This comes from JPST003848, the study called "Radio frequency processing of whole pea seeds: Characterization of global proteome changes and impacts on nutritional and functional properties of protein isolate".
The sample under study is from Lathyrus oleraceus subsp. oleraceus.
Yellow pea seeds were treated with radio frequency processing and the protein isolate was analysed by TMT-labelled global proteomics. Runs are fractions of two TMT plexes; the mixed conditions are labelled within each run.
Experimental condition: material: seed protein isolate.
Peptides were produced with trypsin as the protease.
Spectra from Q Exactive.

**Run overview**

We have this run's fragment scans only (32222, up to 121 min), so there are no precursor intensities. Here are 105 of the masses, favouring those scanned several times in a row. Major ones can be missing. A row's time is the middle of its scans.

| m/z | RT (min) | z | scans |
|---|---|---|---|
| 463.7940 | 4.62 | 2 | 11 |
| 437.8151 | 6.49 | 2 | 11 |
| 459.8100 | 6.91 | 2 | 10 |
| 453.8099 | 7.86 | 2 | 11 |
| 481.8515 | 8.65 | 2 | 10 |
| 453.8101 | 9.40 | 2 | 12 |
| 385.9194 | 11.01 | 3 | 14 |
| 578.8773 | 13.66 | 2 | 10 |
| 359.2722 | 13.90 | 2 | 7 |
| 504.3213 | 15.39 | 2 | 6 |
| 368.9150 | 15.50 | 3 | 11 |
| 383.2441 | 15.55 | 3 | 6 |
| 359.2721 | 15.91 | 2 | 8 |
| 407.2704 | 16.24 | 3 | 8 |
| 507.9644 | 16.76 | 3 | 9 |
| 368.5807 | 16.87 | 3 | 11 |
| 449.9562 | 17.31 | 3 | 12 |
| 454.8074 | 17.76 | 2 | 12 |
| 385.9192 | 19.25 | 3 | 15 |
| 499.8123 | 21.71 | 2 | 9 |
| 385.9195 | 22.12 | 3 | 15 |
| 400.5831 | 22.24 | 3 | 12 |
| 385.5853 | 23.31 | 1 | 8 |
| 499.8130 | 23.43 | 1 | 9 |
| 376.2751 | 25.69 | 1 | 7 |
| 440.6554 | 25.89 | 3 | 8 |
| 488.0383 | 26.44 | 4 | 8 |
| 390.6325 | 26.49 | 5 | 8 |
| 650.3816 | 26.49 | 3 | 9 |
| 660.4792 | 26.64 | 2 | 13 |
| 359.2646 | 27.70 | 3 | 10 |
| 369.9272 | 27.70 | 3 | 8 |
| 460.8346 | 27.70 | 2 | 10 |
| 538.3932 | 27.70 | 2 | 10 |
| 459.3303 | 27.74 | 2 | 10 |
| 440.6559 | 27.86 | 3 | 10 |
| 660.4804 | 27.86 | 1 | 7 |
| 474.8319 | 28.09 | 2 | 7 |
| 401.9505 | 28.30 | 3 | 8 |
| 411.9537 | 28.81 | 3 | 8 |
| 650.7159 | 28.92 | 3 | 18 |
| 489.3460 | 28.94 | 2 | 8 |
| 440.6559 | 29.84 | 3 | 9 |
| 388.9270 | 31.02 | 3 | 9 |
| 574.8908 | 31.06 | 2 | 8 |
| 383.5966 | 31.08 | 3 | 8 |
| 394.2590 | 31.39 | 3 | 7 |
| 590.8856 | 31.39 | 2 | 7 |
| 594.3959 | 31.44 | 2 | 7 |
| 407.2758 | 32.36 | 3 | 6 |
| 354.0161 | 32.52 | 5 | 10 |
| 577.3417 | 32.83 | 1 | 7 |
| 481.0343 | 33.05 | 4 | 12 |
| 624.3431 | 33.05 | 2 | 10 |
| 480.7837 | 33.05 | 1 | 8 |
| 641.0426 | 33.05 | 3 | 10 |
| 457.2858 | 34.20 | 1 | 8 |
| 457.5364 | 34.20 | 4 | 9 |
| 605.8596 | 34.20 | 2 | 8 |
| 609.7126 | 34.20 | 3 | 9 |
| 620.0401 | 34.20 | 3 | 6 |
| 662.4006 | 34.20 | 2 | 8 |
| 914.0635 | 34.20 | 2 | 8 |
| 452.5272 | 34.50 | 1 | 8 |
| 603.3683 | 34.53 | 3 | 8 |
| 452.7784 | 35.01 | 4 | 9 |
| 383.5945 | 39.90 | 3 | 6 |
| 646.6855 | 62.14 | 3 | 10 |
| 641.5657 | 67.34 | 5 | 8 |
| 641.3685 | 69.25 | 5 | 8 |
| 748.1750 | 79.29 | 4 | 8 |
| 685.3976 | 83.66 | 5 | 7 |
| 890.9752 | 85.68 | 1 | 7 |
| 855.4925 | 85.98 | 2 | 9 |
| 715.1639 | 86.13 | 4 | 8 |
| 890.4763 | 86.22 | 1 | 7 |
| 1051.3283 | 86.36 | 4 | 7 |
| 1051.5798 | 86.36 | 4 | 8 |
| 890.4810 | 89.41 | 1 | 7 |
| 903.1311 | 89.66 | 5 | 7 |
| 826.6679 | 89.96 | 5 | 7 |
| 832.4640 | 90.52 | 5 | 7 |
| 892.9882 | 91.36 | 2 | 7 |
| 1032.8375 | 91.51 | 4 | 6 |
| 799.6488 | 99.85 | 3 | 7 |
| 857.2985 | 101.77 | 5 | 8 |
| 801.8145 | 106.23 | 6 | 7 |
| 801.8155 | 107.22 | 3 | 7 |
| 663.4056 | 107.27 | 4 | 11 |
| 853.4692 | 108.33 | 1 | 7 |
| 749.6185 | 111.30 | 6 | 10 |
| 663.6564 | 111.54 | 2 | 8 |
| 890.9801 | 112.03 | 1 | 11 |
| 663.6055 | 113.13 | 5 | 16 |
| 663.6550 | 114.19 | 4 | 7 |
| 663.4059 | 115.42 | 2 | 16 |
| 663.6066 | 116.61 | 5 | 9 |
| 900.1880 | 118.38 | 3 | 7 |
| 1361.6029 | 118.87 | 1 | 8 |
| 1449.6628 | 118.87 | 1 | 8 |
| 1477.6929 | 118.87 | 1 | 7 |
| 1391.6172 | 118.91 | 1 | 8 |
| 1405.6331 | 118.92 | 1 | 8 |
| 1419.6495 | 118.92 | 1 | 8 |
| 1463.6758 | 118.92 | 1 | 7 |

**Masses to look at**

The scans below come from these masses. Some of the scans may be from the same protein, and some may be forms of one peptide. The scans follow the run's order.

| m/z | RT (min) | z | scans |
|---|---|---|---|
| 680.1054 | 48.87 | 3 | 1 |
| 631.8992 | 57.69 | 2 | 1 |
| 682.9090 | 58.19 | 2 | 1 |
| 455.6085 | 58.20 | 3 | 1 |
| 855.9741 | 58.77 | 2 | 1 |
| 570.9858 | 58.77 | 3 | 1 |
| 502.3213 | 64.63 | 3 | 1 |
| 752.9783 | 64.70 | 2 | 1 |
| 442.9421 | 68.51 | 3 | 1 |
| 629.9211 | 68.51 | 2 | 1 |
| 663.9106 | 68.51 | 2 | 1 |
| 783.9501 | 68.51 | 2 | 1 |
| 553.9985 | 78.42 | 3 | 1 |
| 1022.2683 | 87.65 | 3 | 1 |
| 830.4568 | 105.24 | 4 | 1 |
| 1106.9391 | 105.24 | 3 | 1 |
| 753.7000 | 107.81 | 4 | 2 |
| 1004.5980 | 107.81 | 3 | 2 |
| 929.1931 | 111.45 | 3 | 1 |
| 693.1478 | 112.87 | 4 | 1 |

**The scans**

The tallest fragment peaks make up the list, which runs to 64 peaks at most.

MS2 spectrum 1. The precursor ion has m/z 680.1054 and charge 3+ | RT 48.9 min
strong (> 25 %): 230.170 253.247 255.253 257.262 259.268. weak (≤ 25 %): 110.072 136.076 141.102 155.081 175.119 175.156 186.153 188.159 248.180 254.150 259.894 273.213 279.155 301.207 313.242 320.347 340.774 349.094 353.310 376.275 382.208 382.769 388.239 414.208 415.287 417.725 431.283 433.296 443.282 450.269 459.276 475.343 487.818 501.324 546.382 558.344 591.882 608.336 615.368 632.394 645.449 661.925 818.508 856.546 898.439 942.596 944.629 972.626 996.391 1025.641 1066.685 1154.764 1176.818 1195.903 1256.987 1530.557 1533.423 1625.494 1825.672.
Annotated peaks:
230.170,cleaved tag
273.213,a1
301.207,b1
376.275,y1
431.283,a3
459.276,b3
475.343,y2
558.344,b4
591.882,b8++
615.368,b5
856.546,y6
944.629,a6
972.626,b6
1066.685,y8
Top candidate: [TMT6plex]-AGTVGK[TMT6plex]PLPGVQVK[TMT6plex] (confidence 99%)
From: Malonate--CoA ligase (KIW84_077100, A0A9D5A0A1)

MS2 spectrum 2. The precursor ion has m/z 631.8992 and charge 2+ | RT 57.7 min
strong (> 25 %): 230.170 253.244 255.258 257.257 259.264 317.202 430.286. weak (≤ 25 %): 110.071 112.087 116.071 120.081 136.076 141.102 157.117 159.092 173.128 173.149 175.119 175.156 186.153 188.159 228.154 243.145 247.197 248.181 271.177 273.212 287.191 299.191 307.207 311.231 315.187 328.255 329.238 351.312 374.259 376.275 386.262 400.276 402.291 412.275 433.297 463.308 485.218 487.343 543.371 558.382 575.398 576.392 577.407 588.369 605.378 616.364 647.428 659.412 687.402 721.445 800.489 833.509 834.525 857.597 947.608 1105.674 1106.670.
Annotated peaks:
159.092,immonium W
230.170,cleaved tag
376.275,y1
402.291,a2
412.275,b2-H2O
430.286,b2
463.308,y2
558.382,y3-H2O
576.392,y3
588.369,a3
616.364,b3
647.428,y4
659.412,a4
687.402,b4
800.489,b5
833.509,y5
Top candidate: [TMT6plex]-TVWALSK[TMT6plex] (confidence 98%)
From: K(+) efflux antiporter 2 (KIW84_033671, A0A9D4XWH9)

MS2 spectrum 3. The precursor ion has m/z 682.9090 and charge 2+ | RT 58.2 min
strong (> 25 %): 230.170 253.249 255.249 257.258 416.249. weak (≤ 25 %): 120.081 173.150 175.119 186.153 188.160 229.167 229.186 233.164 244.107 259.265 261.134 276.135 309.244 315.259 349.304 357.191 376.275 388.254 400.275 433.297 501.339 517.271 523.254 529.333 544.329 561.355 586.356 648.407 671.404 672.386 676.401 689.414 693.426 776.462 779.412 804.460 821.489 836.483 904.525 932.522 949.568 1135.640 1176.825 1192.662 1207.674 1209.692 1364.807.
Annotated peaks:
120.081,immonium F
230.170,cleaved tag
376.275,y1
388.254,a1
416.249,b1
433.297,y2
501.339,a2
529.333,b2
544.329,y3-NH3
561.355,y3
648.407,a3
671.404,y4-H2O
672.386,y4-NH3
676.401,b3
689.414,y4
776.462,a4
804.460,b4
836.483,y5
904.525,a5
932.522,b5
949.568,y6
1364.807,precursor
Top candidate: [TMT6plex]-WLFQQGK[TMT6plex] (confidence 99%)
From: Major facilitator superfamily (MFS) profile domain-containing protein (KIW84_012097, A0A9D5BGL9)

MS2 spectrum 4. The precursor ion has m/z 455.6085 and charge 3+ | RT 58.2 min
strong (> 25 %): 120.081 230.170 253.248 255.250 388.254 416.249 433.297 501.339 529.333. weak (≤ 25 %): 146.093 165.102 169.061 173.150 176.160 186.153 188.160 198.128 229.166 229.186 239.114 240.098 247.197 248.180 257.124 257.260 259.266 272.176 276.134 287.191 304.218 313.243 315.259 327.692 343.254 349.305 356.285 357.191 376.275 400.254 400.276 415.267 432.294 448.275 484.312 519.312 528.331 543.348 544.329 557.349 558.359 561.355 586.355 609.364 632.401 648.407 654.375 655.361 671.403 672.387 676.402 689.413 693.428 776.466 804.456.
The same neutral mass as scan 3, at another charge and at about the same time. Shared peaks include scan 3's b1, b2, b3, b4, y1, y2, y3 and y4.
Annotated peaks:
120.081,immonium F
230.170,cleaved tag
257.124,internal QQ
276.134,internal FQ
376.275,y1
388.254,a1
416.249,b1
433.297,y2
501.339,a2
529.333,b2
543.348,y3-H2O
544.329,y3-NH3
561.355,y3
648.407,a3
671.403,y4-H2O
672.387,y4-NH3
676.402,b3
689.413,y4
776.466,a4
804.456,b4
Top candidate: [TMT6plex]-WLFQQGK[TMT6plex] (confidence 99%)
From: Major facilitator superfamily (MFS) profile domain-containing protein (KIW84_012097, A0A9D5BGL9)

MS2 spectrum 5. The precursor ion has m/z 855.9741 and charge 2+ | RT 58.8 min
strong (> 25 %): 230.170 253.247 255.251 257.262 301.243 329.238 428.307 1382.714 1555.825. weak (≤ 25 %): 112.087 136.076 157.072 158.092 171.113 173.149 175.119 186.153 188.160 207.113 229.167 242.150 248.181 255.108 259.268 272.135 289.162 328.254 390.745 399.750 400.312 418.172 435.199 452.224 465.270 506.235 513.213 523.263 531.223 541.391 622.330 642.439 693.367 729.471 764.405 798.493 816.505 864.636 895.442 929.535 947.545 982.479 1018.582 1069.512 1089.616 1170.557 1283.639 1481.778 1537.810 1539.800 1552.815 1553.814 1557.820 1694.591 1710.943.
Annotated peaks:
112.087,immonium R-NH3
136.076,immonium Y
158.092,y1-NH3
171.113,internal AV
175.119,y1
230.170,cleaved tag
242.150,internal AAV
272.135,y2-NH3
289.162,y2
301.243,a1
329.238,b1
400.312,a2
428.307,b2
435.199,y3-NH3
452.224,y3
506.235,y4-NH3
523.263,y4
541.391,b3
622.330,y5
642.439,b4
693.367,y6
729.471,b5
764.405,y7
798.493,b6-H2O
816.505,b6
895.442,y8
929.535,b7-H2O
947.545,b7
982.479,y9
1018.582,b8
1069.512,y10
1089.616,b9
1170.557,y11
1283.639,y12
1382.714,y13
1710.943,precursor
Top candidate: [TMT6plex]-VVLTSSMAAVAYNR (confidence 99%)
From: NAD-dependent epimerase/dehydratase domain-containing protein (KIW84_010005, A0A9D5B967)

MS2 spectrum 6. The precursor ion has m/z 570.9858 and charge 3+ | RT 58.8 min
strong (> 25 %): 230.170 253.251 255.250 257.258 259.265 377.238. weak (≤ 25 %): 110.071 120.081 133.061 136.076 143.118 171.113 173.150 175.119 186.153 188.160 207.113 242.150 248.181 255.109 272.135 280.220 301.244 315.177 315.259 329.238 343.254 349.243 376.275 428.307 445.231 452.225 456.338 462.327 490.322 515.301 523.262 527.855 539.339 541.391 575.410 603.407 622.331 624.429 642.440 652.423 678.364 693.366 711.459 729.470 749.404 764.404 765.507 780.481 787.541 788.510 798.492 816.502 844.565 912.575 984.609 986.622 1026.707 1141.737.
The same neutral mass as scan 5, in a different charge state and at about the same time. Recurring here: that scan's b5, b6, y1, y3, y4, y5, y6 and y7.
Annotated peaks:
136.076,immonium Y
175.119,y1
230.170,cleaved tag
272.135,y2-NH3
301.244,a1
329.238,b1
428.307,b2
452.225,y3
523.262,y4
541.391,b3
622.331,y5
624.429,b4-H2O
642.440,b4
693.366,y6
711.459,b5-H2O
729.470,b5
764.404,y7
788.510,a6
798.492,b6-H2O
816.502,b6
Top candidate: [TMT6plex]-VVLTSSMAAVAYNR (confidence 99%)
From: NAD-dependent epimerase/dehydratase domain-containing protein (KIW84_010005, A0A9D5B967)

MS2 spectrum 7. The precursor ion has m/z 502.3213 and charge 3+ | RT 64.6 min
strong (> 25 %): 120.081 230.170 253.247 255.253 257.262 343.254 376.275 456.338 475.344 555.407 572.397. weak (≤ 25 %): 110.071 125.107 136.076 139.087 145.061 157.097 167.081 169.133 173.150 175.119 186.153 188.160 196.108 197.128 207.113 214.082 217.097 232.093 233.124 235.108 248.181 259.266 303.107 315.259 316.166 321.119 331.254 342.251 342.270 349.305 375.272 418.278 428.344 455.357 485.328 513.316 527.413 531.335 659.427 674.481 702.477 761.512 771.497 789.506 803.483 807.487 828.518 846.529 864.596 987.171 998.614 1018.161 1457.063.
Annotated peaks:
120.081,immonium F
145.061,internal SG
169.133,internal PV-CO
197.128,internal PV
207.113,internal FS-CO
214.082,internal SGS-H2O
217.097,internal FS-H2O
230.170,cleaved tag
232.093,internal SGS
235.108,internal FS
315.259,a1
343.254,b1
376.275,y1
428.344,a2
456.338,b2
475.344,y2
527.413,a3
555.407,b3
572.397,y3
659.427,y4
674.481,a4
702.477,b4
761.512,a5
771.497,b5-H2O
789.506,b5
803.483,y6
828.518,b6-H2O
846.529,b6
Top candidate: [TMT6plex]-IIVFSGSPVK[TMT6plex] (confidence 99%)
From: 26S proteasome non-ATPase regulatory subunit 4 homolog (KIW84_043059, A0A9D5AU64)

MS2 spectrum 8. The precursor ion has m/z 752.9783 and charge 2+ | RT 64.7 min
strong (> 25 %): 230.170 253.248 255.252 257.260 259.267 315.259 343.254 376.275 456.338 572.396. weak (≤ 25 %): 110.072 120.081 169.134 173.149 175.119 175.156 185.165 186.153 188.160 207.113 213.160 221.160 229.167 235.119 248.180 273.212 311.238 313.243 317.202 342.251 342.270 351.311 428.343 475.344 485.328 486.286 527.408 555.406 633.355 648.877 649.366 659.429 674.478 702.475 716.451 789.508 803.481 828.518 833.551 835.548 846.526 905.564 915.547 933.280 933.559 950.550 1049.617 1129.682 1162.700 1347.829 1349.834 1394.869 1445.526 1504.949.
Same neutral mass as scan 7, at another charge and at about the same time. Shared peaks include that scan's b4, b5, b6, y1, y2, y3, y4 and y6.
Annotated peaks:
120.081,immonium F
185.165,internal IV-CO
213.160,internal IV
230.170,cleaved tag
315.259,a1
343.254,b1
376.275,y1
428.343,a2
456.338,b2
475.344,y2
527.408,a3
555.406,b3
572.396,y3
659.429,y4
674.478,a4
702.475,b4
716.451,y5
789.508,b5
803.481,y6
828.518,b6-H2O
846.526,b6
905.564,a7
915.547,b7-H2O
933.559,b7
950.550,y7
1049.617,y8
1129.682,b9
1162.700,y9
1504.949,precursor
Top candidate: [TMT6plex]-IIVFSGSPVK[TMT6plex] (confidence 99%)
From: 26S proteasome non-ATPase regulatory subunit 4 homolog (KIW84_043059, A0A9D5AU64)

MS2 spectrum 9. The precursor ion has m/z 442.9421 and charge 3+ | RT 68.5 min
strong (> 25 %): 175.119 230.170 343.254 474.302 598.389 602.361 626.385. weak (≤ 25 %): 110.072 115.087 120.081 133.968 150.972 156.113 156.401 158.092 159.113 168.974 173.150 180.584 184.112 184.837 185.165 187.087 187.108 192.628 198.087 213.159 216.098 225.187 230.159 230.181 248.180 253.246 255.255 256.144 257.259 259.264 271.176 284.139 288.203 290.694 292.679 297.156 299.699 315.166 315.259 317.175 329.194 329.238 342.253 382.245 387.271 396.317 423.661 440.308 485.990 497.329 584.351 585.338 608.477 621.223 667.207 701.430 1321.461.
Annotated peaks:
158.092,y1-NH3
159.113,internal SV-CO
175.119,y1
185.165,internal VI-CO
187.108,internal SV
198.087,internal QS-H2O
213.159,internal VI
216.098,internal QS
230.170,cleaved tag
256.144,internal PW-CO
271.176,y2-NH3
284.139,internal PW
288.203,y2
292.679,y5-H2O++
297.156,internal VQS-H2O
315.166,internal VQS
315.259,a1
343.254,b1
387.271,y3
440.308,b2
474.302,y4
584.351,y5-H2O
585.338,y5-NH3
598.389,a3
602.361,y5
626.385,b3
701.430,y6
Top candidate: [TMT6plex]-LPWVQSVIR (confidence 99%)
From: glutathione transferase (KIW84_040046, A0A9D4X6F4)

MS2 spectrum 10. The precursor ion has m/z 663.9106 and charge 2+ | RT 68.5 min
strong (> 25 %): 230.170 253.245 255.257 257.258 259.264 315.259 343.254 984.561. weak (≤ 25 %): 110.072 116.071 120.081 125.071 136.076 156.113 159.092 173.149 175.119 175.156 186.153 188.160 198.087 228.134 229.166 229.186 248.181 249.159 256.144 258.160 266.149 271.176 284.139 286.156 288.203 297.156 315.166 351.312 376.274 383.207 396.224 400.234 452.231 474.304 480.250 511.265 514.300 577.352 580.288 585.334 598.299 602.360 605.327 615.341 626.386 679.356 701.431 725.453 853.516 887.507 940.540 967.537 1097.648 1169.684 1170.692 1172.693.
The same neutral mass as scan 9, at another charge and at about the same time. Shared peaks include that scan's b1, b3, y1, y2, y4, y5 and y6.
Annotated peaks:
159.092,immonium W
175.119,y1
230.170,cleaved tag
271.176,y2-NH3
288.203,y2
297.156,internal VQS-H2O
315.166,internal VQS
315.259,a1
343.254,b1
383.207,internal PWV
474.304,y4
511.265,internal PWVQ
585.334,y5-NH3
598.299,internal PWVQS
602.360,y5
626.386,b3
701.431,y6
725.453,b4
853.516,b5
887.507,y7
940.540,b6
967.537,y8-NH3
984.561,y8
Top candidate: [TMT6plex]-LPWVQSVIR (confidence 99%)
From: glutathione transferase (KIW84_040046, A0A9D4X6F4)

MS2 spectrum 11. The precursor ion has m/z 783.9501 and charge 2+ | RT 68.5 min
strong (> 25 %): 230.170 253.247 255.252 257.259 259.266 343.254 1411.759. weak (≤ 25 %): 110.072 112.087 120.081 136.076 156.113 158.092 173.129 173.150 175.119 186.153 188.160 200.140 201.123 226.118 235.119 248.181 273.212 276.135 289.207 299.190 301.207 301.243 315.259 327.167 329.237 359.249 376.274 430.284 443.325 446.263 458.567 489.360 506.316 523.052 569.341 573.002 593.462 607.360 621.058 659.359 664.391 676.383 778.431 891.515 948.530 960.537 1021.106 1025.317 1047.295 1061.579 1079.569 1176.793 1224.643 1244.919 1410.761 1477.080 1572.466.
Annotated peaks:
112.087,immonium R-NH3
136.076,immonium Y
158.092,y1-NH3
175.119,y1
230.170,cleaved tag
315.259,a1
343.254,b1
506.316,b2
607.360,b3
659.359,y6-NH3
664.391,b4
676.383,y6
778.431,b5
891.515,b6
948.530,b7
960.537,y9
1061.579,y10
1079.569,b8
1224.643,y11
Top candidate: [TMT6plex]-LYTGNLGMISLR (confidence 99%)
From: alanine--glyoxylate transaminase (KIW84_071404, A0A9D4VJC9)

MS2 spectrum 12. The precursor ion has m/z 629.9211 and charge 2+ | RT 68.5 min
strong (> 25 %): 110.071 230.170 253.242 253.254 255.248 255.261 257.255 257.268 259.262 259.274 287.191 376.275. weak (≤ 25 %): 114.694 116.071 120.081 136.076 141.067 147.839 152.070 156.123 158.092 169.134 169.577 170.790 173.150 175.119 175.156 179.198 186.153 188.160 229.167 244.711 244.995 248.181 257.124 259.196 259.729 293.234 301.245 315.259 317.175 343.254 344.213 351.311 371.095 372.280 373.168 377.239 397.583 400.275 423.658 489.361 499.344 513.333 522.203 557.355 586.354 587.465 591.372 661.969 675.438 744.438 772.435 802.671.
Annotated peaks: none made
Top candidate: no reliable match

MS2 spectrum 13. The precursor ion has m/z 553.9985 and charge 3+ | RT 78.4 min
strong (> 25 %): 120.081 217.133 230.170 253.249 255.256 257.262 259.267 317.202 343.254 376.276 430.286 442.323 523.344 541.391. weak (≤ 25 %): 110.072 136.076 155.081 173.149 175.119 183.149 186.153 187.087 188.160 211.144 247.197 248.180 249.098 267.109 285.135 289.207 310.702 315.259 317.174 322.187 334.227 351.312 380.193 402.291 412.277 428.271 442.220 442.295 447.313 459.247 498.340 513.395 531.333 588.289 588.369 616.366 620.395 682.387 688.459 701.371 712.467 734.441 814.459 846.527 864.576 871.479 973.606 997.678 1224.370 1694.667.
Annotated peaks:
110.072,immonium H
120.081,immonium F
175.119,y1
230.170,cleaved tag
315.259,a1
322.187,y2
343.254,b1
380.193,internal LEH
442.220,y3-NH3
442.323,b2
459.247,y3
513.395,a3
541.391,b3
588.289,y4
688.459,b4
701.371,y5
814.459,y6
846.527,b6
871.479,y7
Top candidate: [TMT6plex]-IVVFTGLLEHFR (confidence 99%)
From: Peptidase M48 domain-containing protein (KIW84_013127, A0A9D5BJ76)

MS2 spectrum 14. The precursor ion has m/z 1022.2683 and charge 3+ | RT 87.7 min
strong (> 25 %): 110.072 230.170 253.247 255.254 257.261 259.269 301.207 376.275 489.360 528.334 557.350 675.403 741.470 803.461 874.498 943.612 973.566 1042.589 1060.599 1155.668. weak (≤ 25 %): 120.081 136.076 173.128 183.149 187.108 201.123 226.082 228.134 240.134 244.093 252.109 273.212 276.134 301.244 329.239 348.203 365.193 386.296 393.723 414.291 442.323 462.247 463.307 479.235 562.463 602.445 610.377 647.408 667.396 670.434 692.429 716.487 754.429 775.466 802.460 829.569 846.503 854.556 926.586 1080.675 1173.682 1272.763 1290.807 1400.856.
Annotated peaks:
110.072,immonium H
120.081,immonium F
173.128,internal SI-CO
187.108,internal VS
201.123,internal SI
228.134,internal IN
230.170,cleaved tag
252.109,internal HN
273.212,a1
276.134,internal FQ
301.207,b1
348.203,internal PLH
365.193,internal LHN
376.275,y1
386.296,a2
414.291,b2
462.247,internal PLHN
479.235,internal HNLN
489.360,y2
528.334,b3
602.445,y3
647.408,a4
675.403,b4
716.487,y4
775.466,a5
803.461,b5
829.569,y5
846.503,a6
874.498,b6
926.586,y6-NH3
943.612,y6
973.566,b7
1042.589,b8-H2O
1060.599,b8
1080.675,y7
1155.668,b9-H2O
1173.682,b9
1290.807,y9
Top candidate: [TMT6plex]-AINFQAVSIVSSSIQPLHNLNLLK[TMT6plex] (confidence 99%)
From: glutathione transferase (KIW84_040046, A0A9D4X6F4)

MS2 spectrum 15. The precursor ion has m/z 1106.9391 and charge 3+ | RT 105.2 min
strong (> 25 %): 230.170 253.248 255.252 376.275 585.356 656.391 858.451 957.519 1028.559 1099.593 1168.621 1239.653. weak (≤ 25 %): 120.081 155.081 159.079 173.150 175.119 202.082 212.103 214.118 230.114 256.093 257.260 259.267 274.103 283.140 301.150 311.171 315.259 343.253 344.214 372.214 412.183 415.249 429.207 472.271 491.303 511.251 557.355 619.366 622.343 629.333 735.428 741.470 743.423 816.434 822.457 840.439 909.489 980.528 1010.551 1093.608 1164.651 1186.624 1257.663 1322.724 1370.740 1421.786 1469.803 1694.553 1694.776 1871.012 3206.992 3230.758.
Annotated peaks:
202.082,internal SN
212.103,internal AAS-H2O
214.118,internal NV
230.114,internal AAS
230.170,cleaved tag
256.093,internal ASD-H2O
274.103,internal ASD
283.140,internal SNV-H2O
301.150,internal SNV
344.214,b1
376.275,y1
415.249,b2
472.271,b3
491.303,y2
585.356,b4
622.343,y3
656.391,b5
735.428,y4
743.423,b6
822.457,y5
840.439,b7-H2O
858.451,b7
909.489,y6
957.519,b8
980.528,y7
1010.551,b9-H2O
1028.559,b9
1093.608,y8
1099.593,b10
1164.651,y9
1168.621,b11-H2O
1186.624,b11
1239.653,b12-H2O
1257.663,b12
1322.724,y11
1370.740,b13
1421.786,y12
1469.803,b14
Top candidate: [TMT6plex]-NAGIASDVAASALVGASNVVGTAIASSLMDK[TMT6plex] (confidence 99%)
From: Major facilitator superfamily (MFS) profile domain-containing protein (KIW84_012097, A0A9D5BGL9)

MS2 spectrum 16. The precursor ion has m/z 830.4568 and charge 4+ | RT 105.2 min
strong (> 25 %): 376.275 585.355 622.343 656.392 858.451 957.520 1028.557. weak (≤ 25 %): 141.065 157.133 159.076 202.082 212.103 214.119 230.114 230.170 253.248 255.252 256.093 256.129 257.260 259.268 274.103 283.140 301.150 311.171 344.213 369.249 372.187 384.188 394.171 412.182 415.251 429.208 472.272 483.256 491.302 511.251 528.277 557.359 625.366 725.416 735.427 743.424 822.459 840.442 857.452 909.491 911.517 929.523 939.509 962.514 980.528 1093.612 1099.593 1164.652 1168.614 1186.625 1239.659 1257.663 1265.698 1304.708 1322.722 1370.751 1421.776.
The same neutral mass as scan 15, at another charge and at about the same time. Shared peaks include scan 15's y4, y5, y6, y7, y8, y9, y11 and y12.
Annotated peaks:
141.065,internal AS-H2O
159.076,internal AS
202.082,internal SN
212.103,internal AAS-H2O
214.119,internal NV
230.114,internal AAS
230.170,cleaved tag
256.093,internal ASD-H2O
274.103,internal ASD
283.140,internal SNV-H2O
301.150,internal SNV
344.213,b1
372.187,internal ASNV
376.275,y1
415.251,b2
472.272,b3
491.302,y2
557.359,a4
585.355,b4
622.343,y3
656.392,b5
725.416,b6-H2O
735.427,y4
743.424,b6
822.459,y5
840.442,b7-H2O
858.451,b7
909.491,y6
929.523,a8
939.509,b8-H2O
957.520,b8
962.514,y7-H2O
980.528,y7
1028.557,b9
1093.612,y8
1099.593,b10
1164.652,y9
1168.614,b11-H2O
1186.625,b11
1239.659,b12-H2O
1257.663,b12
1265.698,y10
1304.708,y11-H2O
1322.722,y11
1370.751,b13
1421.776,y12
Top candidate: [TMT6plex]-NAGIASDVAASALVGASNVVGTAIASSLMDK[TMT6plex] (confidence 99%)
From: Major facilitator superfamily (MFS) profile domain-containing protein (KIW84_012097, A0A9D5BGL9)

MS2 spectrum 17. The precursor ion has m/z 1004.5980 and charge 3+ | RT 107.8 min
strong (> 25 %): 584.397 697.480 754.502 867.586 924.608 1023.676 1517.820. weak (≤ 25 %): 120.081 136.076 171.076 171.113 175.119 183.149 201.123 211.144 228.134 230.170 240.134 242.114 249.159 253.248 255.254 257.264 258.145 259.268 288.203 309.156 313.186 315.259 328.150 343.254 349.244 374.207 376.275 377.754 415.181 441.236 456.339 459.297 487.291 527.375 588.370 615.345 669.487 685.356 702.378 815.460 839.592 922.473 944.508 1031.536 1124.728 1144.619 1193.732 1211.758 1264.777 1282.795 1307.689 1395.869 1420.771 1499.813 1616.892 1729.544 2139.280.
Annotated peaks:
136.076,immonium Y
171.113,internal GI
175.119,y1
183.149,internal PL-CO
201.123,internal VT
211.144,internal PL
228.134,internal GIG
230.170,cleaved tag
240.134,internal GVT-H2O
258.145,internal GVT
288.203,y2
315.259,a1
328.150,internal PTE
343.254,b1
374.207,internal PLY
415.181,internal SPTE
441.236,internal PTEI
456.339,b2
487.291,internal PLYI
527.375,b3
584.397,b4
615.345,y5
669.487,a5
685.356,y6-NH3
697.480,b5
702.378,y6
754.502,b6
815.460,y7
839.592,a7
867.586,b7
924.608,b8
944.508,y8
1023.676,b9
1031.536,y9
1124.728,b10
1144.619,y10
1211.758,b11
1264.777,b12-H2O
1282.795,b12
1307.689,y11
1395.869,b13
1420.771,y12
1499.813,y13-H2O
1517.820,y13
1616.892,y14
Top candidate: [TMT6plex]-LLAGIGIGVTSAIVPLYISEISPTEIR (confidence 99%)
From: Major facilitator superfamily (MFS) profile domain-containing protein (KIW84_012097, A0A9D5BGL9)

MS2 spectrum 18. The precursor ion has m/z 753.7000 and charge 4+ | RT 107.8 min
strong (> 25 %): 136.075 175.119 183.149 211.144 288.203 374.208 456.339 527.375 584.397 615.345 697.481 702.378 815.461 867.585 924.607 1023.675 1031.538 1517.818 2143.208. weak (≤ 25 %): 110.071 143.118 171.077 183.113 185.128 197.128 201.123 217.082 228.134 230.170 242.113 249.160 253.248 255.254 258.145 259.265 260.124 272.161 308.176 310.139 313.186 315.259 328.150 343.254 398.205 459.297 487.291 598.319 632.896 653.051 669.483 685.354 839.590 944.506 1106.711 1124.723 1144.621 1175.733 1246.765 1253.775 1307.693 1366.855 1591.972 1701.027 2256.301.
The same neutral mass as scan 17, in a different charge state and at about the same time. Shared peaks include that scan's y5, y6, y7, y8, y9, y10, y11 and y13.
Annotated peaks:
136.075,immonium Y
175.119,y1
183.113,internal VT-H2O
183.149,internal PL-CO
185.128,internal LA
197.128,internal VP
201.123,internal VT
211.144,internal PL
217.082,internal SE
228.134,internal GIG
230.170,cleaved tag
242.113,internal TSA-H2O
258.145,internal GVT
260.124,internal TSA
272.161,internal SAI
288.203,y2
308.176,y5++
310.139,internal PTE-H2O
315.259,a1
328.150,internal PTE
343.254,b1
374.208,internal PLY
456.339,b2
487.291,internal PLYI
527.375,b3
584.397,b4
598.319,y5-NH3
615.345,y5
669.483,a5
685.354,y6-NH3
697.481,b5
702.378,y6
815.461,y7
839.590,a7
867.585,b7
924.607,b8
944.506,y8
1023.675,b9
1031.538,y9
1106.711,b10-H2O
1124.723,b10
1144.621,y10
1307.693,y11
1517.818,y13
Top candidate: [TMT6plex]-LLAGIGIGVTSAIVPLYISEISPTEIR (confidence 99%)
From: Major facilitator superfamily (MFS) profile domain-containing protein (KIW84_012097, A0A9D5BGL9)

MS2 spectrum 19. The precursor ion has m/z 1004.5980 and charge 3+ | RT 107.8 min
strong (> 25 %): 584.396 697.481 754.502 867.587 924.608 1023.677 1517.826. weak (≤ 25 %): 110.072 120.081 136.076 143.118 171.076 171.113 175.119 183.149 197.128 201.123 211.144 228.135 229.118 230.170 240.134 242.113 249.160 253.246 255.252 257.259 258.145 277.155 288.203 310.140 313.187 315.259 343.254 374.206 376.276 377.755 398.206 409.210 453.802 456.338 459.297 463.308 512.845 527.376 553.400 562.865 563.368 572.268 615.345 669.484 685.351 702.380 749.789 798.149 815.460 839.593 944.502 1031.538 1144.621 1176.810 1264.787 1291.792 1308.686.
Same precursor as scan 17 and at about the same time. The peaks in common include scan 17's y2, y5, y6, y7, y8, y9, y10 and y13.
Annotated peaks:
136.076,immonium Y
143.118,internal GI-CO
171.113,internal GI
175.119,y1
183.149,internal PL-CO
197.128,internal VP
201.123,internal VT
211.144,internal PL
228.135,internal GIG
230.170,cleaved tag
240.134,internal GVT-H2O
249.160,internal LY-CO
258.145,internal GVT
277.155,internal LY
288.203,y2
315.259,a1
343.254,b1
374.206,internal PLY
456.338,b2
527.376,b3
584.396,b4
615.345,y5
669.484,a5
685.351,y6-NH3
697.481,b5
702.380,y6
754.502,b6
815.460,y7
839.593,a7
867.587,b7
924.608,b8
944.502,y8
1023.677,b9
1031.538,y9
1144.621,y10
1264.787,b12-H2O
1517.826,y13
Top candidate: [TMT6plex]-LLAGIGIGVTSAIVPLYISEISPTEIR (confidence 99%)
From: Major facilitator superfamily (MFS) profile domain-containing protein (KIW84_012097, A0A9D5BGL9)

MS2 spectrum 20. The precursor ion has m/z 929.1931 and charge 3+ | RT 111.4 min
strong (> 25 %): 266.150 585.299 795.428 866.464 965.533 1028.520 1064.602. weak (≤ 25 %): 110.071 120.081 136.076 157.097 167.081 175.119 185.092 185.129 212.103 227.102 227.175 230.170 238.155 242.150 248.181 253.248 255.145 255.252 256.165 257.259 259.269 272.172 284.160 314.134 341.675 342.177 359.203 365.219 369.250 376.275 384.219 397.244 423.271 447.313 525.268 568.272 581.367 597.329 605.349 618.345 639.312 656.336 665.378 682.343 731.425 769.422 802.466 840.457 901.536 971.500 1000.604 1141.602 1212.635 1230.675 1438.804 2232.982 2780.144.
Annotated peaks:
120.081,immonium F
157.097,internal PS-CO
167.081,internal PS-H2O
175.119,y1
185.092,internal PS
185.129,internal IA
227.102,internal PE
227.175,internal LL
230.170,cleaved tag
242.150,internal GIA
255.145,y2-NH3
256.165,internal AIA
266.150,internal VPS-H2O
272.172,y2
284.160,internal VPS
314.134,internal PES
342.177,y3-NH3
359.203,y3
397.244,internal PSVL
568.272,y5-NH3
581.367,internal PSVLLA
585.299,y5
597.329,a3
618.345,b4-CH4SO
639.312,y6-NH3
656.336,y6
682.343,b4
731.425,b5-CH4SO
769.422,y7
795.428,b5
802.466,b6-CH4SO
840.457,y8
866.464,b6
901.536,b7-CH4SO
965.533,b7
971.500,y9
1000.604,b8-CH4SO
1028.520,y10
1064.602,b8
1141.602,y11
1212.635,y12
1230.675,b10-H2O
1438.804,y14
Top candidate: [TMT6plex]-TM[Oxidation]FGIAVVPSVLLALGMAIAPESPR (confidence 99%)
From: Major facilitator superfamily (MFS) profile domain-containing protein (KIW84_012097, A0A9D5BGL9)

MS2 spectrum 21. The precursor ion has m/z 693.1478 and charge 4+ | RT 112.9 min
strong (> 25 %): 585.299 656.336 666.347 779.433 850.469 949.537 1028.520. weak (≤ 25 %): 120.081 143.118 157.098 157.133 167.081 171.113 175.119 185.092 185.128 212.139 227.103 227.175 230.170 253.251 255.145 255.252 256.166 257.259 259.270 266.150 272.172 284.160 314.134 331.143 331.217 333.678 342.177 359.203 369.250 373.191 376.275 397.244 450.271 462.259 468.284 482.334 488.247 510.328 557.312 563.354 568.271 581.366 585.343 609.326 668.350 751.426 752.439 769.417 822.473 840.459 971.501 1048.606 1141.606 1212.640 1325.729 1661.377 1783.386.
Against scan 20, the neutral mass is about 16.00 Da lighter. Recurring here: that scan's y5, y6, y7, y8, y9, y10, y11 and y12. Moved by the same mass: scan 20's b4 to 666.347, b5 to 779.433, b6 to 850.469, b7 to 949.537, b8 to 1048.606.
Annotated peaks:
120.081,immonium F
143.118,internal GI-CO
157.098,internal PS-CO
157.133,internal IA-CO
167.081,internal PS-H2O
171.113,internal GI
175.119,y1
185.092,internal PS
185.128,internal IA
227.103,internal PE
227.175,internal LL
230.170,cleaved tag
255.145,y2-NH3
256.166,internal AIA
266.150,internal VPS-H2O
272.172,y2
284.160,internal VPS
314.134,internal PES
331.217,b1
342.177,y3-NH3
359.203,y3
373.191,internal ALGM
397.244,internal PSVL
462.259,b2
488.247,y4
510.328,internal PSVLL
568.271,y5-NH3
581.366,internal PSVLLA
585.299,y5
609.326,b3
656.336,y6
666.347,b4
769.417,y7
779.433,b5
822.473,a6
840.459,y8
850.469,b6
949.537,b7
971.501,y9
1028.520,y10
1048.606,b8
1141.606,y11
1212.640,y12
1325.729,y13
Top candidate: [TMT6plex]-TMFGIAVVPSVLLALGMAIAPESPR (confidence 99%)
From: Major facilitator superfamily (MFS) profile domain-containing protein (KIW84_012097, A0A9D5BGL9)

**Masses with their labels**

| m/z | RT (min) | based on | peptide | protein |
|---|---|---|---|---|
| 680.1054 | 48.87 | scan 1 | [TMT6plex]-AGTVGK[TMT6plex]PLPGVQVK[TMT6plex] | Malonate--CoA ligase (A0A9D5A0A1) |
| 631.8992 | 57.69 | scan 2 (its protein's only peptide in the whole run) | [TMT6plex]-TVWALSK[TMT6plex] | K(+) efflux antiporter 2 (A0A9D4XWH9) (rests on one peptide) |
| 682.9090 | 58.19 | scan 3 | [TMT6plex]-WLFQQGK[TMT6plex] | Major facilitator superfamily (MFS) profile domain-containing protein (A0A9D5BGL9) |
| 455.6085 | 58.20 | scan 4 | [TMT6plex]-WLFQQGK[TMT6plex] | Major facilitator superfamily (MFS) profile domain-containing protein (A0A9D5BGL9) |
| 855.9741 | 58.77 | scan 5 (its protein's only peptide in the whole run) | [TMT6plex]-VVLTSSMAAVAYNR | NAD-dependent epimerase/dehydratase domain-containing protein (A0A9D5B967) (rests on one peptide) |
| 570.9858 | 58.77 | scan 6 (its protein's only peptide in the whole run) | [TMT6plex]-VVLTSSMAAVAYNR | NAD-dependent epimerase/dehydratase domain-containing protein (A0A9D5B967) (rests on one peptide) |
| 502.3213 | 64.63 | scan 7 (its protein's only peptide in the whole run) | [TMT6plex]-IIVFSGSPVK[TMT6plex] | 26S proteasome non-ATPase regulatory subunit 4 homolog (A0A9D5AU64) (rests on one peptide) |
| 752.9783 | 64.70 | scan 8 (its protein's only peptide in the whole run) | [TMT6plex]-IIVFSGSPVK[TMT6plex] | 26S proteasome non-ATPase regulatory subunit 4 homolog (A0A9D5AU64) (rests on one peptide) |
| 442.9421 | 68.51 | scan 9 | [TMT6plex]-LPWVQSVIR | glutathione transferase (A0A9D4X6F4) |
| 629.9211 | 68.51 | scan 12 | unknown | - |
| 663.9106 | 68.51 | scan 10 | [TMT6plex]-LPWVQSVIR | glutathione transferase (A0A9D4X6F4) |
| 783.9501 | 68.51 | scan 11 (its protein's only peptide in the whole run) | [TMT6plex]-LYTGNLGMISLR | alanine--glyoxylate transaminase (A0A9D4VJC9) (rests on one peptide) |
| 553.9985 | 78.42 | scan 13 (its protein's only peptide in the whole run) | [TMT6plex]-IVVFTGLLEHFR | Peptidase M48 domain-containing protein (A0A9D5BJ76) (rests on one peptide) |
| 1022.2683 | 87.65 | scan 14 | [TMT6plex]-AINFQAVSIVSSSIQPLHNLNLLK[TMT6plex] | glutathione transferase (A0A9D4X6F4) |
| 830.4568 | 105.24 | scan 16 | [TMT6plex]-NAGIASDVAASALVGASNVVGTAIASSLMDK[TMT6plex] | Major facilitator superfamily (MFS) profile domain-containing protein (A0A9D5BGL9) |
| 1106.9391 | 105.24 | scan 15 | [TMT6plex]-NAGIASDVAASALVGASNVVGTAIASSLMDK[TMT6plex] | Major facilitator superfamily (MFS) profile domain-containing protein (A0A9D5BGL9) |
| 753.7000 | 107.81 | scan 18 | [TMT6plex]-LLAGIGIGVTSAIVPLYISEISPTEIR | Major facilitator superfamily (MFS) profile domain-containing protein (A0A9D5BGL9) |
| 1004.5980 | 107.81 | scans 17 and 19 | [TMT6plex]-LLAGIGIGVTSAIVPLYISEISPTEIR | Major facilitator superfamily (MFS) profile domain-containing protein (A0A9D5BGL9) |
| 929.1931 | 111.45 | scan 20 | [TMT6plex]-TM[Oxidation]FGIAVVPSVLLALGMAIAPESPR | Major facilitator superfamily (MFS) profile domain-containing protein (A0A9D5BGL9) |
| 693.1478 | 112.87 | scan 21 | [TMT6plex]-TMFGIAVVPSVLLALGMAIAPESPR | Major facilitator superfamily (MFS) profile domain-containing protein (A0A9D5BGL9) |

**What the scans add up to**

- Scans 3, 4, 15, 16, 17, 18, 19, 20 and 21: 4 peptides of Major facilitator superfamily (MFS) profile domain-containing protein (KIW84_012097, A0A9D5BGL9). These scans cover residues 209-235, 269-300 and 378-408 of its 550 residues.
- Scans 9, 10 and 14: 2 peptides of glutathione transferase (KIW84_040046, A0A9D4X6F4). These scans cover residues 147-170 and 182-190 of its 271 residues.